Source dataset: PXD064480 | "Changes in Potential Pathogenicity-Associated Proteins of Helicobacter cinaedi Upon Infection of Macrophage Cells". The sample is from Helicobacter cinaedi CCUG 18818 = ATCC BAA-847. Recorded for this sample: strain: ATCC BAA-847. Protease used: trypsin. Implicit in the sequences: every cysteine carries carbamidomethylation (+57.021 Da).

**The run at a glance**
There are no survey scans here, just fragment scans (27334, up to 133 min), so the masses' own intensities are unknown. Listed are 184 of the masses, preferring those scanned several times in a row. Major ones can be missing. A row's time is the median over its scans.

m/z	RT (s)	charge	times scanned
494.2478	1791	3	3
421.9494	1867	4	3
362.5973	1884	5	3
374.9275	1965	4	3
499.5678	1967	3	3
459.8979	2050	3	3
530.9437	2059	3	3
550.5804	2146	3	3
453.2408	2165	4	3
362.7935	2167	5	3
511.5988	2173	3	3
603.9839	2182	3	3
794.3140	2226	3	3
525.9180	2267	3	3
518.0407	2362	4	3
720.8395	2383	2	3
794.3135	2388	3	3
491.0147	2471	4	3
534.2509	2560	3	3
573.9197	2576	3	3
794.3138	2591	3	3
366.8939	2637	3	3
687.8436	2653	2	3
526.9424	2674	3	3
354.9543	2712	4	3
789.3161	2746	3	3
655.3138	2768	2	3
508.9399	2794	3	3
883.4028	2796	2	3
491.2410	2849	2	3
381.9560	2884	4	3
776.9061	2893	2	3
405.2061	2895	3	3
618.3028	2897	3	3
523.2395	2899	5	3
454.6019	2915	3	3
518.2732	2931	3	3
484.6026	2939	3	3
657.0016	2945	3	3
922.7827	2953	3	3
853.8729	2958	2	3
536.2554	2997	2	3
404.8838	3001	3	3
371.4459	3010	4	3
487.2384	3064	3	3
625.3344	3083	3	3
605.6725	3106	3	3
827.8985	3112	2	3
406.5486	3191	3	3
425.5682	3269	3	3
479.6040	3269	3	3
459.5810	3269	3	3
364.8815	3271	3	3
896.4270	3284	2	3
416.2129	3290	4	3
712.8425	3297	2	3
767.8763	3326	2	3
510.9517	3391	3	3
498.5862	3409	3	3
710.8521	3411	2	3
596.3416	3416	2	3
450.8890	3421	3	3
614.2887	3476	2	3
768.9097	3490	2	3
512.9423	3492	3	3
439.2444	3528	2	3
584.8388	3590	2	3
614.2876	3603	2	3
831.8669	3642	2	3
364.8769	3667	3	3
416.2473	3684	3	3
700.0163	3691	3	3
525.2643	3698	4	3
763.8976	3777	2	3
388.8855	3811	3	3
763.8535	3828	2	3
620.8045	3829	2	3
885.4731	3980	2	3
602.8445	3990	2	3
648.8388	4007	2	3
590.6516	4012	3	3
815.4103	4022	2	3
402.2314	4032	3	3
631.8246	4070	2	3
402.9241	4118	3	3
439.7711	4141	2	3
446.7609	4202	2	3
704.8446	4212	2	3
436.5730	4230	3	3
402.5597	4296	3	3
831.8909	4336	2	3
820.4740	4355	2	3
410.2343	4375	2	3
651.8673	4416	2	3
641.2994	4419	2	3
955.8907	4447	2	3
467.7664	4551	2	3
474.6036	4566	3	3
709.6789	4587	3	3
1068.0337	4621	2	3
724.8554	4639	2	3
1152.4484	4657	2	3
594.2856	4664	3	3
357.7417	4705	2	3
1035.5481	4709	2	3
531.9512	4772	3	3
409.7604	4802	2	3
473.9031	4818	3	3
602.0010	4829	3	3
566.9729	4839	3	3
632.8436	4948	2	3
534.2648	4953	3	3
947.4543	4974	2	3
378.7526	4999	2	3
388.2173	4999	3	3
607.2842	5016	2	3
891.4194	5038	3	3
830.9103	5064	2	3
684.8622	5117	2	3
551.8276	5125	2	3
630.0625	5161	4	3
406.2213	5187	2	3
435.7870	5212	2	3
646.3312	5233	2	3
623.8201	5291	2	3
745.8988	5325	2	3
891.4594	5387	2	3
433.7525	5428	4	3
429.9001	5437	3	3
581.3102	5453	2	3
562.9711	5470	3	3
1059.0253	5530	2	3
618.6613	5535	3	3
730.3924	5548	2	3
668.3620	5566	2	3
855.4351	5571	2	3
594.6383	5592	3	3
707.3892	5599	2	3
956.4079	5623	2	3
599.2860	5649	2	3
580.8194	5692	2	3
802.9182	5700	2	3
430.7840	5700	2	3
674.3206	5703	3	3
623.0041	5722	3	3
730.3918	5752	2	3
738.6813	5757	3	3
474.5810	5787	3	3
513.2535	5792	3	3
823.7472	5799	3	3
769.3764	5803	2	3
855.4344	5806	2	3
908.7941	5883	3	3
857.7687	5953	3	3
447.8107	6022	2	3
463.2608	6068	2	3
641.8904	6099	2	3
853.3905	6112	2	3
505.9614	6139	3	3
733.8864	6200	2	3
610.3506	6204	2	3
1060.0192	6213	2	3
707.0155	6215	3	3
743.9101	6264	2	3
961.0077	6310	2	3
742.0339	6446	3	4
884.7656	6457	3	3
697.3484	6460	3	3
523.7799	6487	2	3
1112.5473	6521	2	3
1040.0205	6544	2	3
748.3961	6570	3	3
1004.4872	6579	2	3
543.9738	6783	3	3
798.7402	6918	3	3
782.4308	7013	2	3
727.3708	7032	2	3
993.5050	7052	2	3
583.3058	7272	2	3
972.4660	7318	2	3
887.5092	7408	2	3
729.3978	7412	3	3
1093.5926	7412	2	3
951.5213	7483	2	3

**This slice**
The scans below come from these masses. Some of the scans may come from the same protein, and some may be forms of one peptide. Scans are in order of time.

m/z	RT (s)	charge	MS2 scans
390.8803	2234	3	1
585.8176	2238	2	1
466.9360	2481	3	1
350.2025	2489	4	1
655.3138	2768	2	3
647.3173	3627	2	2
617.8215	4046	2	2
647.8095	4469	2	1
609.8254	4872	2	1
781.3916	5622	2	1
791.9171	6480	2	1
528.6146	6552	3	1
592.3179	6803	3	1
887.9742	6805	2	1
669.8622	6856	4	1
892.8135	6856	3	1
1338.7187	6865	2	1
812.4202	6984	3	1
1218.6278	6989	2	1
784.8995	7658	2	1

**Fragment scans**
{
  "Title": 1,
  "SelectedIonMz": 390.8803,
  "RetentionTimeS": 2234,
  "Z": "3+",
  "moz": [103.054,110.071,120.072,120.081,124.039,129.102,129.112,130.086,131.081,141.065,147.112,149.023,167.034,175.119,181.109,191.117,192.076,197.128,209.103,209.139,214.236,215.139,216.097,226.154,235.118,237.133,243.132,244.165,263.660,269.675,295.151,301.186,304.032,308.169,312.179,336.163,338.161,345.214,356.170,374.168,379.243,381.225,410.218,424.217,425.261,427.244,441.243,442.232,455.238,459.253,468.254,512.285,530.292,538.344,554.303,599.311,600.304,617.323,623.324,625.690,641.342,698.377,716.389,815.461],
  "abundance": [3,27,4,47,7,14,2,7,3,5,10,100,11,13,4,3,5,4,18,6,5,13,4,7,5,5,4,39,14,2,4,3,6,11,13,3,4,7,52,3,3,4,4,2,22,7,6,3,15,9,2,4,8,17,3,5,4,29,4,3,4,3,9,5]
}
Annotation:
mz,ion
356.170,b3
120.081,F immonium
244.165,y2
617.323,y6
110.071,H immonium
209.103,AH internal
455.238,b4
129.102,y1-H2O
308.169,AHV internal
147.112,y1
459.253,y4
716.389,y7
530.292,y5
427.244,a4
345.214,y3
130.086,y1-NH3
226.154,y2-H2O
209.139,HV-CO internal
441.243,y4-H2O
815.461,y8
237.133,HV internal
599.311,y6-H2O
623.324,b6-H2O
181.109,AH-CO internal
338.161,b3-H2O
641.342,b6
216.097,NT internal
512.285,y10^2+
554.303,b5
374.168,SANT internal
191.117,a2
442.232,y4-NH3
698.377,y7-H2O
468.254,y9-NH3^2+
Sequence: FAHVVSANTPK, probability 99%

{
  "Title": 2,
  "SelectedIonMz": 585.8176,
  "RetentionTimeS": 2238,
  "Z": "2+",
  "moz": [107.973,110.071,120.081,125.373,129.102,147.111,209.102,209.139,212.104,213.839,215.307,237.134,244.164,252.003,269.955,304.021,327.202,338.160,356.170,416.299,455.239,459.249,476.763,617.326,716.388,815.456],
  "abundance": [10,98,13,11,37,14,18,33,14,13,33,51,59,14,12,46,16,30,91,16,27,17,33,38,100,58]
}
Same neutral mass as scan 1, at another charge and at about the same time. Shared peaks include that scan's b3, b4, y1, y2, y4, y6, y7 and y8.
Annotation:
mz,ion
716.388,y7
110.071,H immonium
356.170,b3
244.164,y2
815.456,y8
237.134,HV internal
617.326,y6
129.102,y1-H2O
476.763,y9^2+
209.139,HV-CO internal
338.160,b3-H2O
455.239,b4
209.102,AH internal
459.249,y4
327.202,y3-H2O
147.111,y1
120.081,F immonium
Sequence: FAHVVSANTPK, probability 99%

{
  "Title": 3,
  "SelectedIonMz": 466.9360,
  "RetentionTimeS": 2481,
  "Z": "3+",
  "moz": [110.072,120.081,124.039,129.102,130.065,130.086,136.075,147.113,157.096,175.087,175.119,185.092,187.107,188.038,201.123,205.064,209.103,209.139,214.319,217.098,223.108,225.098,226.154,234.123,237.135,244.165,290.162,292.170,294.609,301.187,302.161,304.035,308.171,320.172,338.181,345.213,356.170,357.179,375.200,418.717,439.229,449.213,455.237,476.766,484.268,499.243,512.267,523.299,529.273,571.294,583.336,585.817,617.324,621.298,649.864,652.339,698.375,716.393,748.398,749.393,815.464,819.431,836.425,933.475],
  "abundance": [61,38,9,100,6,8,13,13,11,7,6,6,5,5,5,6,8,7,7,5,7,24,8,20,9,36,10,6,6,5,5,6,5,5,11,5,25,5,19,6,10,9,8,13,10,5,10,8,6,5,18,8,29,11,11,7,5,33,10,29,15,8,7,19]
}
Annotation:
mz,ion
129.102,y1-H2O
110.072,H immonium
120.081,F immonium
244.165,y2
716.393,y7
617.324,y6
356.170,FAH internal
583.336,b5
815.464,y8
476.766,y9^2+
147.113,y1
649.864,y12^2+
484.268,KFAH internal
130.086,y1-NH3
226.154,y2-H2O
455.237,FAHV internal
585.817,y11^2+
292.170,b5^2+
345.213,y3
308.171,AHV internal
Sequence: VKFAHVVSANTPK as its M+1 isotope, probability 99%

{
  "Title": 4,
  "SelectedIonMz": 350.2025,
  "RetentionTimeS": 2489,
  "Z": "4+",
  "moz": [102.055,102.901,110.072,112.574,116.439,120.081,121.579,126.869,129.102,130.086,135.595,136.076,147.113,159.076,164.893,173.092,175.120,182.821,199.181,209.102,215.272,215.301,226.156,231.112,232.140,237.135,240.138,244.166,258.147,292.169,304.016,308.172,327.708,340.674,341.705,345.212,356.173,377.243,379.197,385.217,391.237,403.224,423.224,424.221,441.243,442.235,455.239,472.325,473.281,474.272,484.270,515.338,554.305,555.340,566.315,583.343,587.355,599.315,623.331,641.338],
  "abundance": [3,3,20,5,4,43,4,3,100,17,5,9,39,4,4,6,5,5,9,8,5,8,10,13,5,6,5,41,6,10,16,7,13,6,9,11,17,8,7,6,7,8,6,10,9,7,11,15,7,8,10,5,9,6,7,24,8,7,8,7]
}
Compared with scan 2, the neutral mass is about 227.16 Da heavier. Shared peaks include scan 2's y1 and y2. Moved by the same mass: that scan's b3 to 583.343 (b5 here).
Annotation:
mz,ion
129.102,y1-H2O
120.081,F immonium
244.166,y2
147.113,y1
583.343,b5
110.072,H immonium
356.173,FAH internal
130.086,y1-NH3
455.239,FAHV internal
345.212,y3
484.270,KFAH internal
226.156,y2-H2O
292.169,b5^2+
441.243,y4-H2O
341.705,b6^2+
308.172,AHV internal
442.235,y4-NH3
566.315,b5-NH3
391.237,b7^2+
599.315,y6-H2O
258.147,VSA internal
555.340,a5
Sequence: VKFAHVVSANTPK, probability 90%

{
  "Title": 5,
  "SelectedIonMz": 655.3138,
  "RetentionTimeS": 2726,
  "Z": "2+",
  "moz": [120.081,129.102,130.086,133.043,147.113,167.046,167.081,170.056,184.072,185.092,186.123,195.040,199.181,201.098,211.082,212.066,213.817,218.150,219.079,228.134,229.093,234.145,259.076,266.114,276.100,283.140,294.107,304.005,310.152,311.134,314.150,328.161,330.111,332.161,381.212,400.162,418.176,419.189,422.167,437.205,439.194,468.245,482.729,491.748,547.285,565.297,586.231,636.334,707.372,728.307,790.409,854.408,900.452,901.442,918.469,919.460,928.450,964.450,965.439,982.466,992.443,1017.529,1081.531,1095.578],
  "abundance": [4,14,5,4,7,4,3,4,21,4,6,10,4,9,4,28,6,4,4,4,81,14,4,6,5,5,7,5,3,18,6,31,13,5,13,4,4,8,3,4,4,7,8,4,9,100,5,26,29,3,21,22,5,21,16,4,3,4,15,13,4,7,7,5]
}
Annotation:
mz,ion
565.297,y5
229.093,b2
328.161,b3
707.372,y7
212.066,b2-NH3
636.334,y6
854.408,y8
790.409,y8-CH4SO
311.134,b3-NH3
918.469,y9-CH4SO
965.439,y9-NH3
129.102,y1-H2O
234.145,y2
381.212,y3
982.466,y9
201.098,a2
547.285,y5-H2O
419.189,y8-NH3^2+
482.729,y9-H2O^2+
1017.529,y10-CH4SO
147.113,y1
1081.531,y10
468.245,y4
314.150,PSF-H2O internal
130.086,y1-NH3
332.161,PSF internal
586.231,b5-NH3
276.100,QM(ox) internal
228.134,VQ internal
219.079,M(ox)A internal
211.082,b2-H2O
418.176,QM(ox)AA internal
964.450,y9-H2O
439.194,b4-NH3
185.092,PS internal
120.081,F immonium
728.307,b7-NH3
167.081,PS-H2O internal
310.152,b3-H2O
Sequence: NNVQM(ox)AAPSFSK, probability 99%

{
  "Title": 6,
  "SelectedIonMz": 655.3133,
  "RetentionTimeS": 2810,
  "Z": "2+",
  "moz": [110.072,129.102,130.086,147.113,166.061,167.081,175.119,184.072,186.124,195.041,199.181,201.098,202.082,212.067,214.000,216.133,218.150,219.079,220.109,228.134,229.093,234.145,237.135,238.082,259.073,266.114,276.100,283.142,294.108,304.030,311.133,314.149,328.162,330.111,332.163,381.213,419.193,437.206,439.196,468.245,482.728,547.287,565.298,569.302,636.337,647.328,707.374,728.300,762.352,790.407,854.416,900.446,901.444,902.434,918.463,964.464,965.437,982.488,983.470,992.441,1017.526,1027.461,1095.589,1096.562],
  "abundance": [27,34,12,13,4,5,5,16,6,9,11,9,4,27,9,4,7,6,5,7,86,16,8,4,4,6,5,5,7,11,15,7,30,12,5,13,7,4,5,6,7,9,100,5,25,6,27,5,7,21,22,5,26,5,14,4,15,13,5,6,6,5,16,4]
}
Same precursor as scan 5. Recurring here: scan 5's y1, y2, y3, y4, y5, y6, y7 and y8.
Annotation:
mz,ion
565.298,y5
229.093,b2
129.102,y1-H2O
328.162,b3
707.374,y7
212.067,b2-NH3
636.337,y6
854.416,y8
790.407,y8-CH4SO
234.145,y2
311.133,b3-NH3
965.437,y9-NH3
918.463,y9-CH4SO
147.113,y1
381.213,y3
130.086,y1-NH3
547.287,y5-H2O
201.098,a2
228.134,VQ internal
482.728,y9-H2O^2+
314.149,PSF-H2O internal
419.193,y8-NH3^2+
468.245,y4
219.079,M(ox)A internal
439.196,b4-NH3
276.100,QM(ox) internal
728.300,b7-NH3
332.163,PSF internal
964.464,y9-H2O
216.133,y2-H2O
Sequence: NNVQM(ox)AAPSFSK, probability 99%

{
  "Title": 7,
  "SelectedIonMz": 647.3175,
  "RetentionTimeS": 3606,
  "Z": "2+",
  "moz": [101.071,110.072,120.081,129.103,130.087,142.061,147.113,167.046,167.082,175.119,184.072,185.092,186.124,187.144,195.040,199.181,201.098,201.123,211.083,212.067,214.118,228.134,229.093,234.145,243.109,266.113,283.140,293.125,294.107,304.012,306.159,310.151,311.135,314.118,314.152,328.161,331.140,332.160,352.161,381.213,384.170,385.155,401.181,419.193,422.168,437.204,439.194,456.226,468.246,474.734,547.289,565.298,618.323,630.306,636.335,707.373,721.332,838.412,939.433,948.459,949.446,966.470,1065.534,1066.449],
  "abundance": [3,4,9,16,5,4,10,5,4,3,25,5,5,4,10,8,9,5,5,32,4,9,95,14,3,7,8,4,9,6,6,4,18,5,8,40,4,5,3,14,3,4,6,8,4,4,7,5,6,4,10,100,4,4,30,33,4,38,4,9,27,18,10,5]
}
Against scan 6, this peptide measures about 15.99 Da lighter. Recurring here: scan 6's b3, y1, y2, y3, y4, y5, y6 and y7. Shifted by that mass: that scan's y8 to 838.412.
Annotation:
mz,ion
565.298,y5
229.093,b2
328.161,b3
838.412,y8
707.373,y7
212.067,b2-NH3
636.335,y6
949.446,y9-NH3
966.470,y9
311.135,b3-NH3
129.103,y1-H2O
234.145,y2
381.213,y3
147.113,y1
1065.534,y10
547.289,y5-H2O
948.459,y9-H2O
201.098,a2
228.134,VQ internal
120.081,F immonium
419.193,PSFS internal
314.152,PSF-H2O internal
439.194,b4-NH3
468.246,y4
185.092,PS internal
186.124,NV-CO internal
211.083,b2-H2O
332.160,PSF internal
130.087,y1-NH3
618.323,y6-H2O
310.151,b3-H2O
167.082,PS-H2O internal
214.118,NV internal
474.734,y9-H2O^2+
101.071,Q immonium
Sequence: NNVQMAAPSFSK, probability 99%

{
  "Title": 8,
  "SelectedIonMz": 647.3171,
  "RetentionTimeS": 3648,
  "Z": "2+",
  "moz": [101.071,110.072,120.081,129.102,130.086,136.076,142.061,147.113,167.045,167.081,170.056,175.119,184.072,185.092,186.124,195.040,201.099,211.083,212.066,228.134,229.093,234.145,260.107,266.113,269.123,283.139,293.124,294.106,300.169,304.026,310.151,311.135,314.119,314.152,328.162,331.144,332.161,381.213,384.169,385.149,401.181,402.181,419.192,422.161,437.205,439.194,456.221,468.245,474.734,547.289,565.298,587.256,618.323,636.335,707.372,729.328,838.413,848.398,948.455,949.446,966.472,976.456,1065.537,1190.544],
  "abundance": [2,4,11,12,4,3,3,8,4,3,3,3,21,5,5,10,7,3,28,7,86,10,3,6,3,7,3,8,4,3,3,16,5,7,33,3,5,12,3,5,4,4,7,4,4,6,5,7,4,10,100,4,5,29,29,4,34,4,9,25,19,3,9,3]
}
Same precursor as scan 7. The peaks in common include that scan's y3, y4, y5, y6, y7, y8, y9 and y10.
Annotation:
mz,ion
565.298,y5
229.093,b2
838.413,y8
328.162,b3
707.372,y7
636.335,y6
212.066,b2-NH3
949.446,y9-NH3
966.472,y9
311.135,b3-NH3
129.102,y1-H2O
381.213,y3
120.081,F immonium
234.145,y2
547.289,y5-H2O
1065.537,y10
948.455,y9-H2O
147.113,y1
419.192,PSFS internal
314.152,PSF-H2O internal
468.245,y4
201.099,a2
228.134,VQ internal
439.194,b4-NH3
332.161,PSF internal
618.323,y6-H2O
456.221,b4
185.092,PS internal
402.181,QMAA internal
587.256,b5
474.734,y9-H2O^2+
729.328,b7
300.169,a3
130.086,y1-NH3
211.083,b2-H2O
331.144,QMA internal
167.081,PS-H2O internal
260.107,QM internal
310.151,b3-H2O
101.071,Q immonium
Sequence: NNVQMAAPSFSK, probability 99%

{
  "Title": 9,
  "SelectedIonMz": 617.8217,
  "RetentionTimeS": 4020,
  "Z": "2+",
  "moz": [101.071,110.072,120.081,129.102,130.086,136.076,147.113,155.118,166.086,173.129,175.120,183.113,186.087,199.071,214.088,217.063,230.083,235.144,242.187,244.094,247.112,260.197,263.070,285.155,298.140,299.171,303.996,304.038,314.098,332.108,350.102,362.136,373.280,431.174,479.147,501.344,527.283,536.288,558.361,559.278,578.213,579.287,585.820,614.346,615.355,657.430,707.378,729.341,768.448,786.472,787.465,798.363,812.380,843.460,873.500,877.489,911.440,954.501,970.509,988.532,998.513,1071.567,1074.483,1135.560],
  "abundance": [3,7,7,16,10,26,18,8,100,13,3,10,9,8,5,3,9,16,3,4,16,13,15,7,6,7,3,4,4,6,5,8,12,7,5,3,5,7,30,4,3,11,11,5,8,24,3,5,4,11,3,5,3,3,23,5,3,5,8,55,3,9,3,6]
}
Annotation:
mz,ion
988.532,y9
558.361,y5
657.430,y6
873.500,y8
147.113,y1
129.102,y1-H2O
247.112,b2
260.197,y2
373.280,y3
585.820,precursor-CH4SO^2+
786.472,y7
130.086,y1-NH3
183.113,b2-CH4SO
1071.567,y10-CH4SO
362.136,b3
299.171,GQI internal
285.155,VGQ internal
298.140,b3-CH4SO
332.108,DSE internal
1135.560,y10
798.363,b8-CH4SO
350.102,M(ox)DS internal
479.147,M(ox)DSE internal
314.098,DSE-H2O internal
559.278,y10-H2O^2+
242.187,y2-H2O
101.071,Q immonium
578.213,b5
501.344,y4
Sequence: VM(ox)DSEVGQILK, probability 99%

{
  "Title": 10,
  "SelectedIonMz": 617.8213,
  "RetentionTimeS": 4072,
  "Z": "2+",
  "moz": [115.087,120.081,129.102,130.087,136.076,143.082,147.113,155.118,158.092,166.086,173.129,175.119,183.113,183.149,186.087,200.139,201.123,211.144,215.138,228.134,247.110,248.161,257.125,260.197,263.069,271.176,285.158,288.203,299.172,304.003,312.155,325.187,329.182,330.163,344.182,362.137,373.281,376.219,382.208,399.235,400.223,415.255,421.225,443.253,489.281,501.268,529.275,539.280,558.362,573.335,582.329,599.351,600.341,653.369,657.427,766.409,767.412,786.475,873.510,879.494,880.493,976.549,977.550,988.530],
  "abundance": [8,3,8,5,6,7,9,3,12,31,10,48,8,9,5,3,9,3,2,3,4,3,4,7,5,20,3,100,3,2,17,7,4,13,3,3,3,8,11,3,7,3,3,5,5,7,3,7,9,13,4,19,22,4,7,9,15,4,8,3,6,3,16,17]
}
Same precursor as scan 9. The peaks in common include that scan's y1, y2, y3, y5, y6, y7, y8 and y9.
Annotation:
mz,ion
988.530,y9
147.113,y1
558.362,y5
183.113,b2-CH4SO
129.102,y1-H2O
873.510,y8
657.427,y6
260.197,y2
130.087,y1-NH3
247.110,b2
786.475,y7
373.281,y3
362.137,b3
Sequence: VM(ox)DSEVGQILK, probability 90%
Looks chimeric with: AANPINLYGATK (2+), giving b2 143.082, y2 248.161, b3 257.125, y4 376.219, y5 539.280, y7 766.409, y8 879.494, y9 976.549

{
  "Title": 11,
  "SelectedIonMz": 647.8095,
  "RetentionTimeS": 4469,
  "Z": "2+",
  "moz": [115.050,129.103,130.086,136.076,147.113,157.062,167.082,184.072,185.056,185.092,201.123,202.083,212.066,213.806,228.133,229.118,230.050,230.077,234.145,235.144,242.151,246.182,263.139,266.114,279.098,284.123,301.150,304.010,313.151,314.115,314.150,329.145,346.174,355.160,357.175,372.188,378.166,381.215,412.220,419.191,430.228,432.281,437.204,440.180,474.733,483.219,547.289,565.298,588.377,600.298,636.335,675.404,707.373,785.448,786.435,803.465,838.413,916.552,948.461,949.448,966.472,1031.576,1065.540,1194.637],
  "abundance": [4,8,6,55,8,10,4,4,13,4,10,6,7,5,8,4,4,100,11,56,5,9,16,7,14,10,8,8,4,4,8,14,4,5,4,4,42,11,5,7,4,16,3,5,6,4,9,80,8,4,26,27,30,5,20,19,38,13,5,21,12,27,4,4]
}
Against scan 7, this peptide measures about 0.98 Da heavier. Shared peaks include scan 7's y2, y3, y5, y6, y7, y8, y9 and y10. Shifted by that mass: that scan's b2 to 230.077, b3 to 329.145.
Annotation:
mz,ion
230.077,b2
565.298,y5
838.413,y8
707.373,y7
636.335,y6
949.448,y9-NH3
329.145,b3
966.472,y9
381.215,y3
234.145,y2
547.289,y5-H2O
228.133,VQ internal
301.150,a3
129.103,y1-H2O
147.113,y1
212.066,b2-H2O
419.191,PSFS internal
202.083,a2
130.086,y1-NH3
474.733,y9-H2O^2+
948.461,y9-H2O
440.180,b4-NH3
167.082,PS-H2O internal
1065.540,y10
185.092,PS internal
Sequence: NN(deam)VQMAAPSFSK, probability 85%; N(deam)NVQMAAPSFSK, probability 15%
The doubt is over which residue is modified.

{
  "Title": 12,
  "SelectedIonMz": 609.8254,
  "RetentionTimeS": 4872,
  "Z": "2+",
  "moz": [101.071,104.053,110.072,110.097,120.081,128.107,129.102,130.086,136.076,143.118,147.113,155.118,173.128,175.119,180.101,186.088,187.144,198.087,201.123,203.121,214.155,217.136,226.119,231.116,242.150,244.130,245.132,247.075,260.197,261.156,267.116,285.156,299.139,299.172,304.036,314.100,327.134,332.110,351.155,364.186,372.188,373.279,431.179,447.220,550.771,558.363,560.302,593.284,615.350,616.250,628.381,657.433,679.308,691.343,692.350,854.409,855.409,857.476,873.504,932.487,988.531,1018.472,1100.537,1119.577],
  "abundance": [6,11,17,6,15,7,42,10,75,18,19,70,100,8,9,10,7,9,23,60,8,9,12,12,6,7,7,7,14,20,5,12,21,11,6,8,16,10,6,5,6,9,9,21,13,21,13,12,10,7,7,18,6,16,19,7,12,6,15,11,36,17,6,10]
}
Against scan 10, the neutral mass is about 15.99 Da lighter. The peaks in common include that scan's y1, y2, y3, y5, y6, y8 and y9. Shifted by that mass: scan 10's b2 to 231.116.
Annotation:
mz,ion
203.121,a2
129.102,y1-H2O
988.531,y9
558.363,y5
147.113,y1
657.433,y6
873.504,y8
260.197,y2
285.156,VGQ internal
231.116,b2
299.172,GQI internal
104.053,M immonium
332.110,DSE internal
1119.577,y10
130.086,y1-NH3
431.179,DSEV internal
373.279,y3
314.100,DSE-H2O internal
101.071,Q immonium
Sequence: VMDSEVGQILK, probability 99%
Looks chimeric with: SIYYMLGENK (2+), giving b2 201.123, y2 261.156, b3 364.186, y4 447.220, y5 560.302, y6 691.343, y7 854.409

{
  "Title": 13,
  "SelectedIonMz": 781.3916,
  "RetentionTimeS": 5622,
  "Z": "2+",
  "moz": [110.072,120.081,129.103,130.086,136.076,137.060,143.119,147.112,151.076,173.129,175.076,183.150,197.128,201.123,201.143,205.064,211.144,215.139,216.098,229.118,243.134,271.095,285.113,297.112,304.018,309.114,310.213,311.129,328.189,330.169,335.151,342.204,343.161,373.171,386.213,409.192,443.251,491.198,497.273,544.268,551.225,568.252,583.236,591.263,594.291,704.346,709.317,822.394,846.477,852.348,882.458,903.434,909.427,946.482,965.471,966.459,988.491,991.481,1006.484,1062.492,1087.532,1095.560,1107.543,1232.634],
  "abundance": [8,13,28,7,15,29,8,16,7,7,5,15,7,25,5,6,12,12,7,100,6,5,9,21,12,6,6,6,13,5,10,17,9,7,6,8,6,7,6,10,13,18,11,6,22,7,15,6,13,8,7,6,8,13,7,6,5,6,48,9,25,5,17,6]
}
Annotation:
mz,ion
229.118,b2
129.103,y1-H2O
1087.532,y10
201.123,a2
147.112,y1
120.081,F immonium
328.189,b3
544.268,y10^2+
130.086,y1-NH3
704.346,y6
591.263,y5
497.273,PSAQL internal
903.434,y8
Sequence: VEVFPSAQLVDDDK, probability 99%

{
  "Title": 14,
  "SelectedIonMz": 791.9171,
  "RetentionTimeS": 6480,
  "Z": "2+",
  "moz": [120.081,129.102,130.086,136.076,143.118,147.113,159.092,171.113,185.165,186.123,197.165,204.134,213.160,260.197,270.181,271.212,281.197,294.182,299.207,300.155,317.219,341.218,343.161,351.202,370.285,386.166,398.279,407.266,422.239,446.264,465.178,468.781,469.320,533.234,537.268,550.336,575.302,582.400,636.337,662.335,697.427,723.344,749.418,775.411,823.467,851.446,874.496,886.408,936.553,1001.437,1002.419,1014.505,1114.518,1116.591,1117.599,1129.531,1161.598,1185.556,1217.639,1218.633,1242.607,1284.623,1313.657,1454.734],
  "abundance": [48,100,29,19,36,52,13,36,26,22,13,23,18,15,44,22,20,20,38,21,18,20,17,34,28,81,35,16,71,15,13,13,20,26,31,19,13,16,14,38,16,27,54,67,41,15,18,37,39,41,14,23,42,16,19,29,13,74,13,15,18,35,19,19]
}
Annotation:
mz,ion
129.102,y1-H2O
1185.556,y10
422.239,y4
147.113,y1
120.081,F immonium
270.181,GIV internal
1114.518,y9
1001.437,y8
299.207,b3
886.408,y7
143.118,GI-CO internal
171.113,GI internal
398.279,b4
1284.623,y11
351.202,y3
537.268,y5
130.086,y1-NH3
723.344,y6
185.165,IV-CO internal
271.212,a3
186.123,b2
300.155,ALD internal
341.218,GIVA internal
469.320,b5
294.182,y2
281.197,b3-H2O
136.076,Y immonium
1454.734,y13
213.160,IV internal
697.427,b7
582.400,b6
465.178,DYW internal
159.092,W immonium
1161.598,b10
Sequence: KGIVALDYWDAGFK, probability 99%

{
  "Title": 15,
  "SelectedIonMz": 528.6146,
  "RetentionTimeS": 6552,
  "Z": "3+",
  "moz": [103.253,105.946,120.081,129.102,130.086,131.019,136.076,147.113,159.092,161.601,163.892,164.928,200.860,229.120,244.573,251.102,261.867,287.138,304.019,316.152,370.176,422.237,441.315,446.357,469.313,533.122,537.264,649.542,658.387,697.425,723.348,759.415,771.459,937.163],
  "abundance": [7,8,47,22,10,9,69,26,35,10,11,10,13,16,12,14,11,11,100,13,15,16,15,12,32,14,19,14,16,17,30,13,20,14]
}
Annotation:
mz,ion
136.076,Y immonium
120.081,F immonium
159.092,W immonium
469.313,b5
723.348,y6
147.113,y1
129.102,y1-H2O
537.264,y5
697.425,b7
229.120,LD internal
422.237,y4
441.315,a5
130.086,y1-NH3
Sequence: KGIVALDYWDAGFK as its M+1 isotope, probability 90%

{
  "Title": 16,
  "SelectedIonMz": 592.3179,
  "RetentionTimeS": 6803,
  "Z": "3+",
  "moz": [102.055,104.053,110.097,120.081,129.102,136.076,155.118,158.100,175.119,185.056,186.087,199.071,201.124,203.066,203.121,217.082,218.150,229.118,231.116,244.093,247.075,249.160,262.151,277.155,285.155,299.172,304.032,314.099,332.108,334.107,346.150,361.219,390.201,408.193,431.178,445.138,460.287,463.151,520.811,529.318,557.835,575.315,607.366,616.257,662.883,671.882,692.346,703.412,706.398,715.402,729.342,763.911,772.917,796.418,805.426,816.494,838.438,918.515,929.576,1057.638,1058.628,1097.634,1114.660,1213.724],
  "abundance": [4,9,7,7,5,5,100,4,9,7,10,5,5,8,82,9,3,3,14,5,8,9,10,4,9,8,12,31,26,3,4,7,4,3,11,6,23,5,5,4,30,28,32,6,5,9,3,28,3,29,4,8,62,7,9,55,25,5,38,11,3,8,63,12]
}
Compared with scan 12, the neutral mass is about 556.30 Da heavier. Shared peaks include scan 12's b2. Moved by the same mass: that scan's y1 to 703.412 (y6 here), y2 to 816.494 (y7 here), y3 to 929.576 (y8 here), y5 to 1114.660 (y10 here), y6 to 1213.724 (y11 here).
Annotation:
mz,ion
203.121,a2
1114.660,y10
772.917,y14^2+
816.494,y7
929.576,y8
607.366,y11^2+
314.099,DSE-H2O internal
557.835,y10^2+
715.402,y13^2+
703.412,y6
575.315,y5
332.108,DSE internal
838.438,y15^2+
460.287,y4
231.116,b2
1213.724,y11
1057.638,y9
431.178,DSEV internal
262.151,y2
186.087,GQ internal
104.053,M immonium
285.155,VGQ internal
671.882,y12^2+
175.119,y1
217.082,SE internal
1097.634,y10-NH3
247.075,MD internal
299.172,GQI internal
203.066,DS internal
763.911,y14-H2O^2+
361.219,y3
185.056,DS-H2O internal
463.151,MDSE internal
662.883,y12-H2O^2+
199.071,SE-H2O internal
520.811,y9-NH3^2+
201.124,EV-CO internal
102.055,E immonium
529.318,y9^2+
334.107,MDS internal
229.118,EV internal
706.398,y13-H2O^2+
Sequence: VMDSEVGQILKDVVSR, probability 99%

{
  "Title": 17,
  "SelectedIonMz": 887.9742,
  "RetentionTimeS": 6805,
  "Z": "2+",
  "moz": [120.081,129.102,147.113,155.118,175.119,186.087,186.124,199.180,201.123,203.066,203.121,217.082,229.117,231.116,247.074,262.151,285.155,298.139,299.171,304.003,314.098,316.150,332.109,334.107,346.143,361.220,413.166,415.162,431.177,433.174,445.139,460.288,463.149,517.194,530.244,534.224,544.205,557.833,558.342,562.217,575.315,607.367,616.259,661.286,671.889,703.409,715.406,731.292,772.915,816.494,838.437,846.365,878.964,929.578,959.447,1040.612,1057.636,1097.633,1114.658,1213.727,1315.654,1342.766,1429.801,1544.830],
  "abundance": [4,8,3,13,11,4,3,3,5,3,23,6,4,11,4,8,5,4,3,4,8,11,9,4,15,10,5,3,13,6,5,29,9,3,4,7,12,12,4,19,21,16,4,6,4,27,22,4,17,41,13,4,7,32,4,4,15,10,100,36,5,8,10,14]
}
Same neutral mass as scan 16, at another charge and at about the same time. Shared peaks include scan 16's y10, y10^2+, y11, y11^2+, y12^2+, y13^2+, y14^2+ and y15^2+.
Annotation:
mz,ion
1114.658,y10
816.494,y7
1213.727,y11
929.578,y8
460.288,y4
703.409,y6
203.121,a2
715.406,y13^2+
575.315,y5
562.217,b5
772.915,y14^2+
607.367,y11^2+
1057.636,y9
346.143,b3
1544.830,y14
431.177,DSEV internal
838.437,y15^2+
557.833,y10^2+
544.205,b5-H2O
175.119,y1
231.116,b2
316.150,SEV internal
1097.633,y10-NH3
361.220,y3
1429.801,y13
463.149,MDSE internal
332.109,DSE internal
314.098,DSE-H2O internal
1342.766,y12
262.151,y2
878.964,precursor-H2O^2+
534.224,a5
433.174,b4
217.082,SE internal
661.286,b6
1315.654,b12
201.123,EV-CO internal
285.155,VGQ internal
298.139,SEV-H2O internal
229.117,EV internal
846.365,b8
247.074,MD internal
1040.612,y9-NH3
671.889,y12^2+
959.447,b9
334.107,MDS internal
186.087,GQ internal
415.162,b4-H2O
203.066,DS internal
299.171,GQI internal
Sequence: VMDSEVGQILKDVVSR, probability 99%

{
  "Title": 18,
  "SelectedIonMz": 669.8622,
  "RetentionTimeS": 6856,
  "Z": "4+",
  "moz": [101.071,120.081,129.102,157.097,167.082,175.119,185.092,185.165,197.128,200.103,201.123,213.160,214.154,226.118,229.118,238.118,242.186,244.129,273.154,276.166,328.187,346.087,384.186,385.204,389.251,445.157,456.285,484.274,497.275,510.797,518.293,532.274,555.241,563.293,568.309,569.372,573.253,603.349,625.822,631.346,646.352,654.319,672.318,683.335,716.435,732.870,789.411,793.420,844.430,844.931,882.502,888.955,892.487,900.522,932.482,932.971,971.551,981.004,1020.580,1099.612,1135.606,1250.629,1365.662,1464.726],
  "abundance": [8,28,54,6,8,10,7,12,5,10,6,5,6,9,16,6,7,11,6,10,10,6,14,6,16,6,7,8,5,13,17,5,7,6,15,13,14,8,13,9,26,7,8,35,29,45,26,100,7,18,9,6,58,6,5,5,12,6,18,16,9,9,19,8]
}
Annotation:
mz,ion
793.420,y6
892.487,y7
732.870,y12^2+
683.335,y11^2+
716.435,b6
120.081,F immonium
646.352,y5
789.411,y13^2+
1365.662,y11
844.931,y14-NH3^2+
1020.580,y8
518.293,y4
229.118,VE internal
1099.612,b10
389.251,y3
568.309,y9^2+
384.186,PSAQ internal
510.797,y8^2+
569.372,b5
625.822,y10^2+
185.165,LV-CO internal
971.551,b9
244.129,DK internal
328.187,VEV internal
200.103,AQ internal
175.119,y1
276.166,y2
882.502,b8-H2O
1135.606,y9
1250.629,y10
167.082,PS-H2O internal
101.071,Q immonium
1464.726,y12
844.430,y14-H2O^2+
185.092,PS internal
242.186,b2
201.123,VE-CO internal
888.955,y15^2+
981.004,y17^2+
157.097,PS-CO internal
900.522,b8
445.157,VDDD internal
346.087,DDD internal
497.275,PSAQL internal
213.160,LV internal
932.482,y16^2+
Sequence: IKVEVFPSAQLVDDDKVFQELTR, probability 98%

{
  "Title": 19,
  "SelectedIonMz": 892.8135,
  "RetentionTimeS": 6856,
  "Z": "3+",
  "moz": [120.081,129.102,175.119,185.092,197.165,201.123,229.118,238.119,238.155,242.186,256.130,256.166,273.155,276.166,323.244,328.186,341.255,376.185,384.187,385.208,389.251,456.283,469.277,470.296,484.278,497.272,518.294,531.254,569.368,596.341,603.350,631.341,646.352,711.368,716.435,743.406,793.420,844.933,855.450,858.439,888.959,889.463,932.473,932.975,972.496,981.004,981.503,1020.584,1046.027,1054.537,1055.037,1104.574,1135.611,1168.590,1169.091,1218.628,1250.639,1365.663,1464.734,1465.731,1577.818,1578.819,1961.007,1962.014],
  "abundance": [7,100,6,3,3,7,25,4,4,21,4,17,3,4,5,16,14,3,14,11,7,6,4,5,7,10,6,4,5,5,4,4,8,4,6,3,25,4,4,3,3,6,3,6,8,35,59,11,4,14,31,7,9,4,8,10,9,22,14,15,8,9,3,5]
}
The same neutral mass as scan 18, in a different charge state and at about the same time. The peaks in common include scan 18's y8, y9, y10, y11, y12, y15^2+, y16^2+ and y17^2+.
Annotation:
mz,ion
981.503,y17^2+ isotope
981.004,y17^2+
1055.037,y18^2+ isotope
793.420,y6
1365.663,y11
242.186,b2
328.186,VEV internal
1465.731,y12 isotope
384.187,PSAQ internal
1054.537,y18^2+
1464.734,y12
341.255,b3
1020.584,y8
497.272,PSAQL internal
1250.639,y10
1578.819,y13 isotope
1135.611,y9
1577.818,y13
646.352,y5
972.496,y17-NH3^2+
1169.091,y20^2+ isotope
389.251,y3
120.081,F immonium
889.463,y15^2+ isotope
716.435,b6
175.119,y1
518.294,y4
932.975,y16^2+ isotope
456.283,KVEV internal
569.368,b5
596.341,PSAQLV internal
470.296,b4
323.244,b3-H2O
1962.014,y17 isotope
238.119,PSA-H2O internal
1168.590,y20^2+
256.130,PSA internal
1046.027,y18-NH3^2+
276.166,y2
844.933,y14-NH3^2+
888.959,y15^2+
932.473,y16^2+
1961.007,y17
376.185,EVF internal
Sequence: IKVEVFPSAQLVDDDKVFQELTR, probability 99%

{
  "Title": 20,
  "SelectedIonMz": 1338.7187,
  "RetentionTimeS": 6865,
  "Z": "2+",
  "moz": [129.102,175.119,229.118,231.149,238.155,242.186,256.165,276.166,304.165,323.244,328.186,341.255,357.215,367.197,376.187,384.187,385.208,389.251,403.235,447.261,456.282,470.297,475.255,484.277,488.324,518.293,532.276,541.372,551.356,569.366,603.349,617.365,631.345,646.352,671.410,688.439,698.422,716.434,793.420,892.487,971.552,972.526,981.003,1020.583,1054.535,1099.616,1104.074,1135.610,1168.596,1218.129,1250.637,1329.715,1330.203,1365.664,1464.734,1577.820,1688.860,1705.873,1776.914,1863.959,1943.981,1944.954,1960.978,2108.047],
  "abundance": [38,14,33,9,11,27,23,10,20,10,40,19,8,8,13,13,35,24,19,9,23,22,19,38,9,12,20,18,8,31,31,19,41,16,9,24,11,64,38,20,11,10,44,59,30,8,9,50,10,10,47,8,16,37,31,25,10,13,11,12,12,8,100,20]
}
The same neutral mass as scan 18, in a different charge state and at about the same time. The peaks in common include that scan's y6, y7, y8, y9, y10, y11, y12 and y17^2+.
Annotation:
mz,ion
716.434,b6
1020.583,y8
1135.610,y9
1250.637,y10
981.003,y17^2+
328.186,VEV internal
793.420,y6
1365.664,y11
229.118,VE internal
569.366,b5
1464.734,y12
1054.535,y18^2+
242.186,b2
1577.820,y13
389.251,y3
688.439,a6
456.282,KVEV internal
470.297,b4
892.487,y7
341.255,b3
475.255,VEVF internal
541.372,a5
1330.203,precursor-NH3^2+
646.352,y5
175.119,y1
384.187,PSAQ internal
376.187,EVF internal
1705.873,y14
518.293,y4
1863.959,y16
1943.981,y17-NH3
1776.914,y15
698.422,b6-H2O
971.552,b9
1688.860,y14-NH3
1168.596,y20^2+
323.244,b3-H2O
276.166,y2
1218.129,y21^2+
1104.074,y19^2+
1099.616,b10
357.215,KVE internal
1329.715,precursor-H2O^2+
551.356,b5-H2O
Sequence: IKVEVFPSAQLVDDDKVFQELTR, probability 98%

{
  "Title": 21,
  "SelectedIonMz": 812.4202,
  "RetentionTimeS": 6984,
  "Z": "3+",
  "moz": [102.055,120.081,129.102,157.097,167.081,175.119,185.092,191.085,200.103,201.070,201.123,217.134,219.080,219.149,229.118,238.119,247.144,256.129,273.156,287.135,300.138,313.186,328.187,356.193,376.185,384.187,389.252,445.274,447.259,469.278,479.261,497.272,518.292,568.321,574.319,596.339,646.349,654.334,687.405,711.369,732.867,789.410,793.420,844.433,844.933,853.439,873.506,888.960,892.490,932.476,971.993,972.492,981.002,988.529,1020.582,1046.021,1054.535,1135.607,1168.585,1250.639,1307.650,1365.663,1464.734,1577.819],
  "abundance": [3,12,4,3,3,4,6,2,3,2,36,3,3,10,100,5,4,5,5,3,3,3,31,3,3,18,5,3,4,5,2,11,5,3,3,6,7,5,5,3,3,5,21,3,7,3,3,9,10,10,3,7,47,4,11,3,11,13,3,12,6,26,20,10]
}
Relative to scan 19, the neutral mass is about 241.18 Da lighter. The peaks in common include that scan's y11, y12, y13, y15^2+, y16^2+, y17^2+, y18^2+ and y20^2+. Shifted by that mass: that scan's b4 to 229.118 (b2 here), b5 to 328.187 (b3 here).
Annotation:
mz,ion
229.118,b2
981.002,y17^2+
201.123,a2
328.187,b3
1365.663,y11
793.420,y6
1464.734,y12
384.187,PSAQ internal
1135.607,y9
120.081,F immonium
1250.639,y10
497.272,PSAQL internal
1054.535,y18^2+
1020.582,y8
892.490,y7
1577.819,y13
219.149,VF-CO internal
932.476,y16^2+
888.960,y15^2+
972.492,y17-NH3^2+
646.349,y5
844.933,y14-NH3^2+
185.092,PS internal
596.339,PSAQLV internal
518.292,y4
389.252,y3
256.129,PSA internal
238.119,PSA-H2O internal
789.410,y13^2+
175.119,y1
247.144,VF internal
732.867,y12^2+
157.097,PS-CO internal
313.186,AQL internal
971.993,y17-H2O^2+
287.135,SAQ internal
844.433,y14-H2O^2+
376.185,EVF internal
853.439,y14^2+
200.103,AQ internal
167.081,PS-H2O internal
1046.021,y18-NH3^2+
102.055,E immonium
1168.585,y20^2+
Sequence: VEVFPSAQLVDDDKVFQELTR, probability 99%
Looks chimeric with: MSVGDFDSVIEANLK (2+), giving b2 219.080, y4 445.274, y5 574.319, y6 687.405, y8 873.506, y9 988.529, y12 1307.650

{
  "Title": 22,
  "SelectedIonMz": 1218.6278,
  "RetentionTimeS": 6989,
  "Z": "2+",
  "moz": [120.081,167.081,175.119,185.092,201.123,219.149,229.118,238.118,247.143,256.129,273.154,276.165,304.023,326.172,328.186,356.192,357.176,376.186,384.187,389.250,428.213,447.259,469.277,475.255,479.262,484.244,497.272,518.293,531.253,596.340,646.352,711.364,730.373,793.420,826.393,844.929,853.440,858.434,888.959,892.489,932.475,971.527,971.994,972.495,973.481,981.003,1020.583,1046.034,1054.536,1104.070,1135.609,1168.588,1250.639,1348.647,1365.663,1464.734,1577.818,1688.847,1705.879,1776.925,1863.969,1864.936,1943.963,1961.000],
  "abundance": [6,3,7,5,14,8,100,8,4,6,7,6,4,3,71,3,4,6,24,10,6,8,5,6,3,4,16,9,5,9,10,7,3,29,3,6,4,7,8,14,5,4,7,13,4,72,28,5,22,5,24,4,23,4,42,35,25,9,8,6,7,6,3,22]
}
Annotation:
mz,ion
229.118,b2
981.003,y17^2+
328.186,b3
1365.663,y11
1464.734,y12
793.420,y6
1020.583,y8
1577.818,y13
384.187,PSAQ internal
1135.609,y9
1250.639,y10
1054.536,y18^2+
1961.000,y17
497.272,PSAQL internal
892.489,y7
201.123,a2
972.495,y17-NH3^2+
389.250,y3
646.352,y5
1688.847,y14-NH3
596.340,PSAQLV internal
518.293,y4
219.149,VF-CO internal
447.259,a4
1705.879,y14
888.959,y15^2+
238.118,PSA-H2O internal
175.119,y1
971.994,y17-H2O^2+
858.434,b8
120.081,F immonium
376.186,EVF internal
276.165,y2
475.255,b4
844.929,y14-NH3^2+
256.129,PSA internal
1776.925,y15
932.475,y16^2+
185.092,PS internal
1104.070,y19^2+
971.527,b9
247.143,VF internal
1168.588,y20^2+
1348.647,y11-NH3
853.440,y14^2+
730.373,b7
1943.963,y17-NH3
167.081,PS-H2O internal
Sequence: VEVFPSAQLVDDDKVFQELTR as its M+1 isotope, probability 99%

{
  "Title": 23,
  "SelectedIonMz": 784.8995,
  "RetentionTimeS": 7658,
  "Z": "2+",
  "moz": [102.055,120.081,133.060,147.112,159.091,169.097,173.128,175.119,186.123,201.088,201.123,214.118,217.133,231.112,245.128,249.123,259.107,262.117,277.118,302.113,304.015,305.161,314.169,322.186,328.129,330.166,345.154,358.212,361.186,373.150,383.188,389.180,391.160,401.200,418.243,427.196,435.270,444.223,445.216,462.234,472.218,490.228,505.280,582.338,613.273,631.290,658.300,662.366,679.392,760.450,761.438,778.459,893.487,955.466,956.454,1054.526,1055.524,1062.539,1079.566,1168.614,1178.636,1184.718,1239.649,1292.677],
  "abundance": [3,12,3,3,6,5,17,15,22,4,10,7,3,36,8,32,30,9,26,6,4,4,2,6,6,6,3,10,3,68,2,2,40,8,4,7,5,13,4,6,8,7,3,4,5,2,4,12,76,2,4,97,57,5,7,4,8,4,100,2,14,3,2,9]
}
Annotation:
mz,ion
1079.566,y8
778.459,y6
679.392,y5
373.150,b3-H2O
893.487,y7
391.160,b3
249.123,a2
259.107,b2-H2O
277.118,b2
186.123,NV-CO internal
175.119,y1
1178.636,y9
662.366,y5-NH3
120.081,F immonium
358.212,PFL internal
1292.677,y10
262.117,FN internal
245.128,PF internal
472.218,b4-H2O
214.118,NV internal
490.228,b4
322.186,y2
159.091,W immonium
302.113,WD internal
462.234,a4
435.270,y3
1062.539,y8-NH3
761.438,y6-NH3
582.338,y4
305.161,y2-NH3
658.300,b5-H2O
418.243,y3-NH3
361.186,FNV internal
217.133,PF-CO internal
102.055,a1
505.280,PFLF internal
Sequence: EFNVWDVPFLFR, probability 99%

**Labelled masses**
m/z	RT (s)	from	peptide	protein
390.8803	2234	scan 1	FAHVVSANTPK	C4-dicarboxylate-binding periplasmic protein (A0AAI8MML4)
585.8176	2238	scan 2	FAHVVSANTPK	C4-dicarboxylate-binding periplasmic protein (A0AAI8MML4)
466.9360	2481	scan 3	VKFAHVVSANTPK as its M+1 isotope	C4-dicarboxylate-binding periplasmic protein (A0AAI8MML4)
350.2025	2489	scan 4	VKFAHVVSANTPK	C4-dicarboxylate-binding periplasmic protein (A0AAI8MML4)
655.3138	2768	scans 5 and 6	NNVQM(ox)AAPSFSK	C4-dicarboxylate-binding periplasmic protein (A0AAI8MML4)
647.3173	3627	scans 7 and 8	NNVQMAAPSFSK	C4-dicarboxylate-binding periplasmic protein (A0AAI8MML4)
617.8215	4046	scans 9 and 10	VM(ox)DSEVGQILK	C4-dicarboxylate-binding periplasmic protein (A0AAI8MML4)
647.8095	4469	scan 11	NN(deam)VQMAAPSFSK (site uncertain)	C4-dicarboxylate-binding periplasmic protein (A0AAI8MML4)
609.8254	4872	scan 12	VMDSEVGQILK	C4-dicarboxylate-binding periplasmic protein (A0AAI8MML4)
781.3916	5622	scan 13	VEVFPSAQLVDDDK	C4-dicarboxylate-binding periplasmic protein (A0AAI8MML4)
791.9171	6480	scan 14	KGIVALDYWDAGFK	C4-dicarboxylate-binding periplasmic protein (A0AAI8MML4)
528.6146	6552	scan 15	KGIVALDYWDAGFK as its M+1 isotope	C4-dicarboxylate-binding periplasmic protein (A0AAI8MML4)
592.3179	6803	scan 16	VMDSEVGQILKDVVSR	C4-dicarboxylate-binding periplasmic protein (A0AAI8MML4)
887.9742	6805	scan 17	VMDSEVGQILKDVVSR	C4-dicarboxylate-binding periplasmic protein (A0AAI8MML4)
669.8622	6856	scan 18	IKVEVFPSAQLVDDDKVFQELTR	C4-dicarboxylate-binding periplasmic protein (A0AAI8MML4)
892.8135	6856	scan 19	IKVEVFPSAQLVDDDKVFQELTR	C4-dicarboxylate-binding periplasmic protein (A0AAI8MML4)
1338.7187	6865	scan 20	IKVEVFPSAQLVDDDKVFQELTR	C4-dicarboxylate-binding periplasmic protein (A0AAI8MML4)
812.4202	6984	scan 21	VEVFPSAQLVDDDKVFQELTR	C4-dicarboxylate-binding periplasmic protein (A0AAI8MML4)
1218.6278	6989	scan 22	VEVFPSAQLVDDDKVFQELTR as its M+1 isotope	C4-dicarboxylate-binding periplasmic protein (A0AAI8MML4)
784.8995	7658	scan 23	EFNVWDVPFLFR	C4-dicarboxylate-binding periplasmic protein (A0AAI8MML4)

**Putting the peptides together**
- Scans 1, 2, 3, 4, 5, 6, 7, 8, 9, 10, 11, 12, 13, 14, 15, 16, 17, 18, 19, 20, 21, 22 and 23: 10 peptides of C4-dicarboxylate-binding periplasmic protein (HCBAA847_1063, A0AAI8MML4). These scans cover residues 33-45, 64-98, 105-116 and 124-153 of its 335 residues.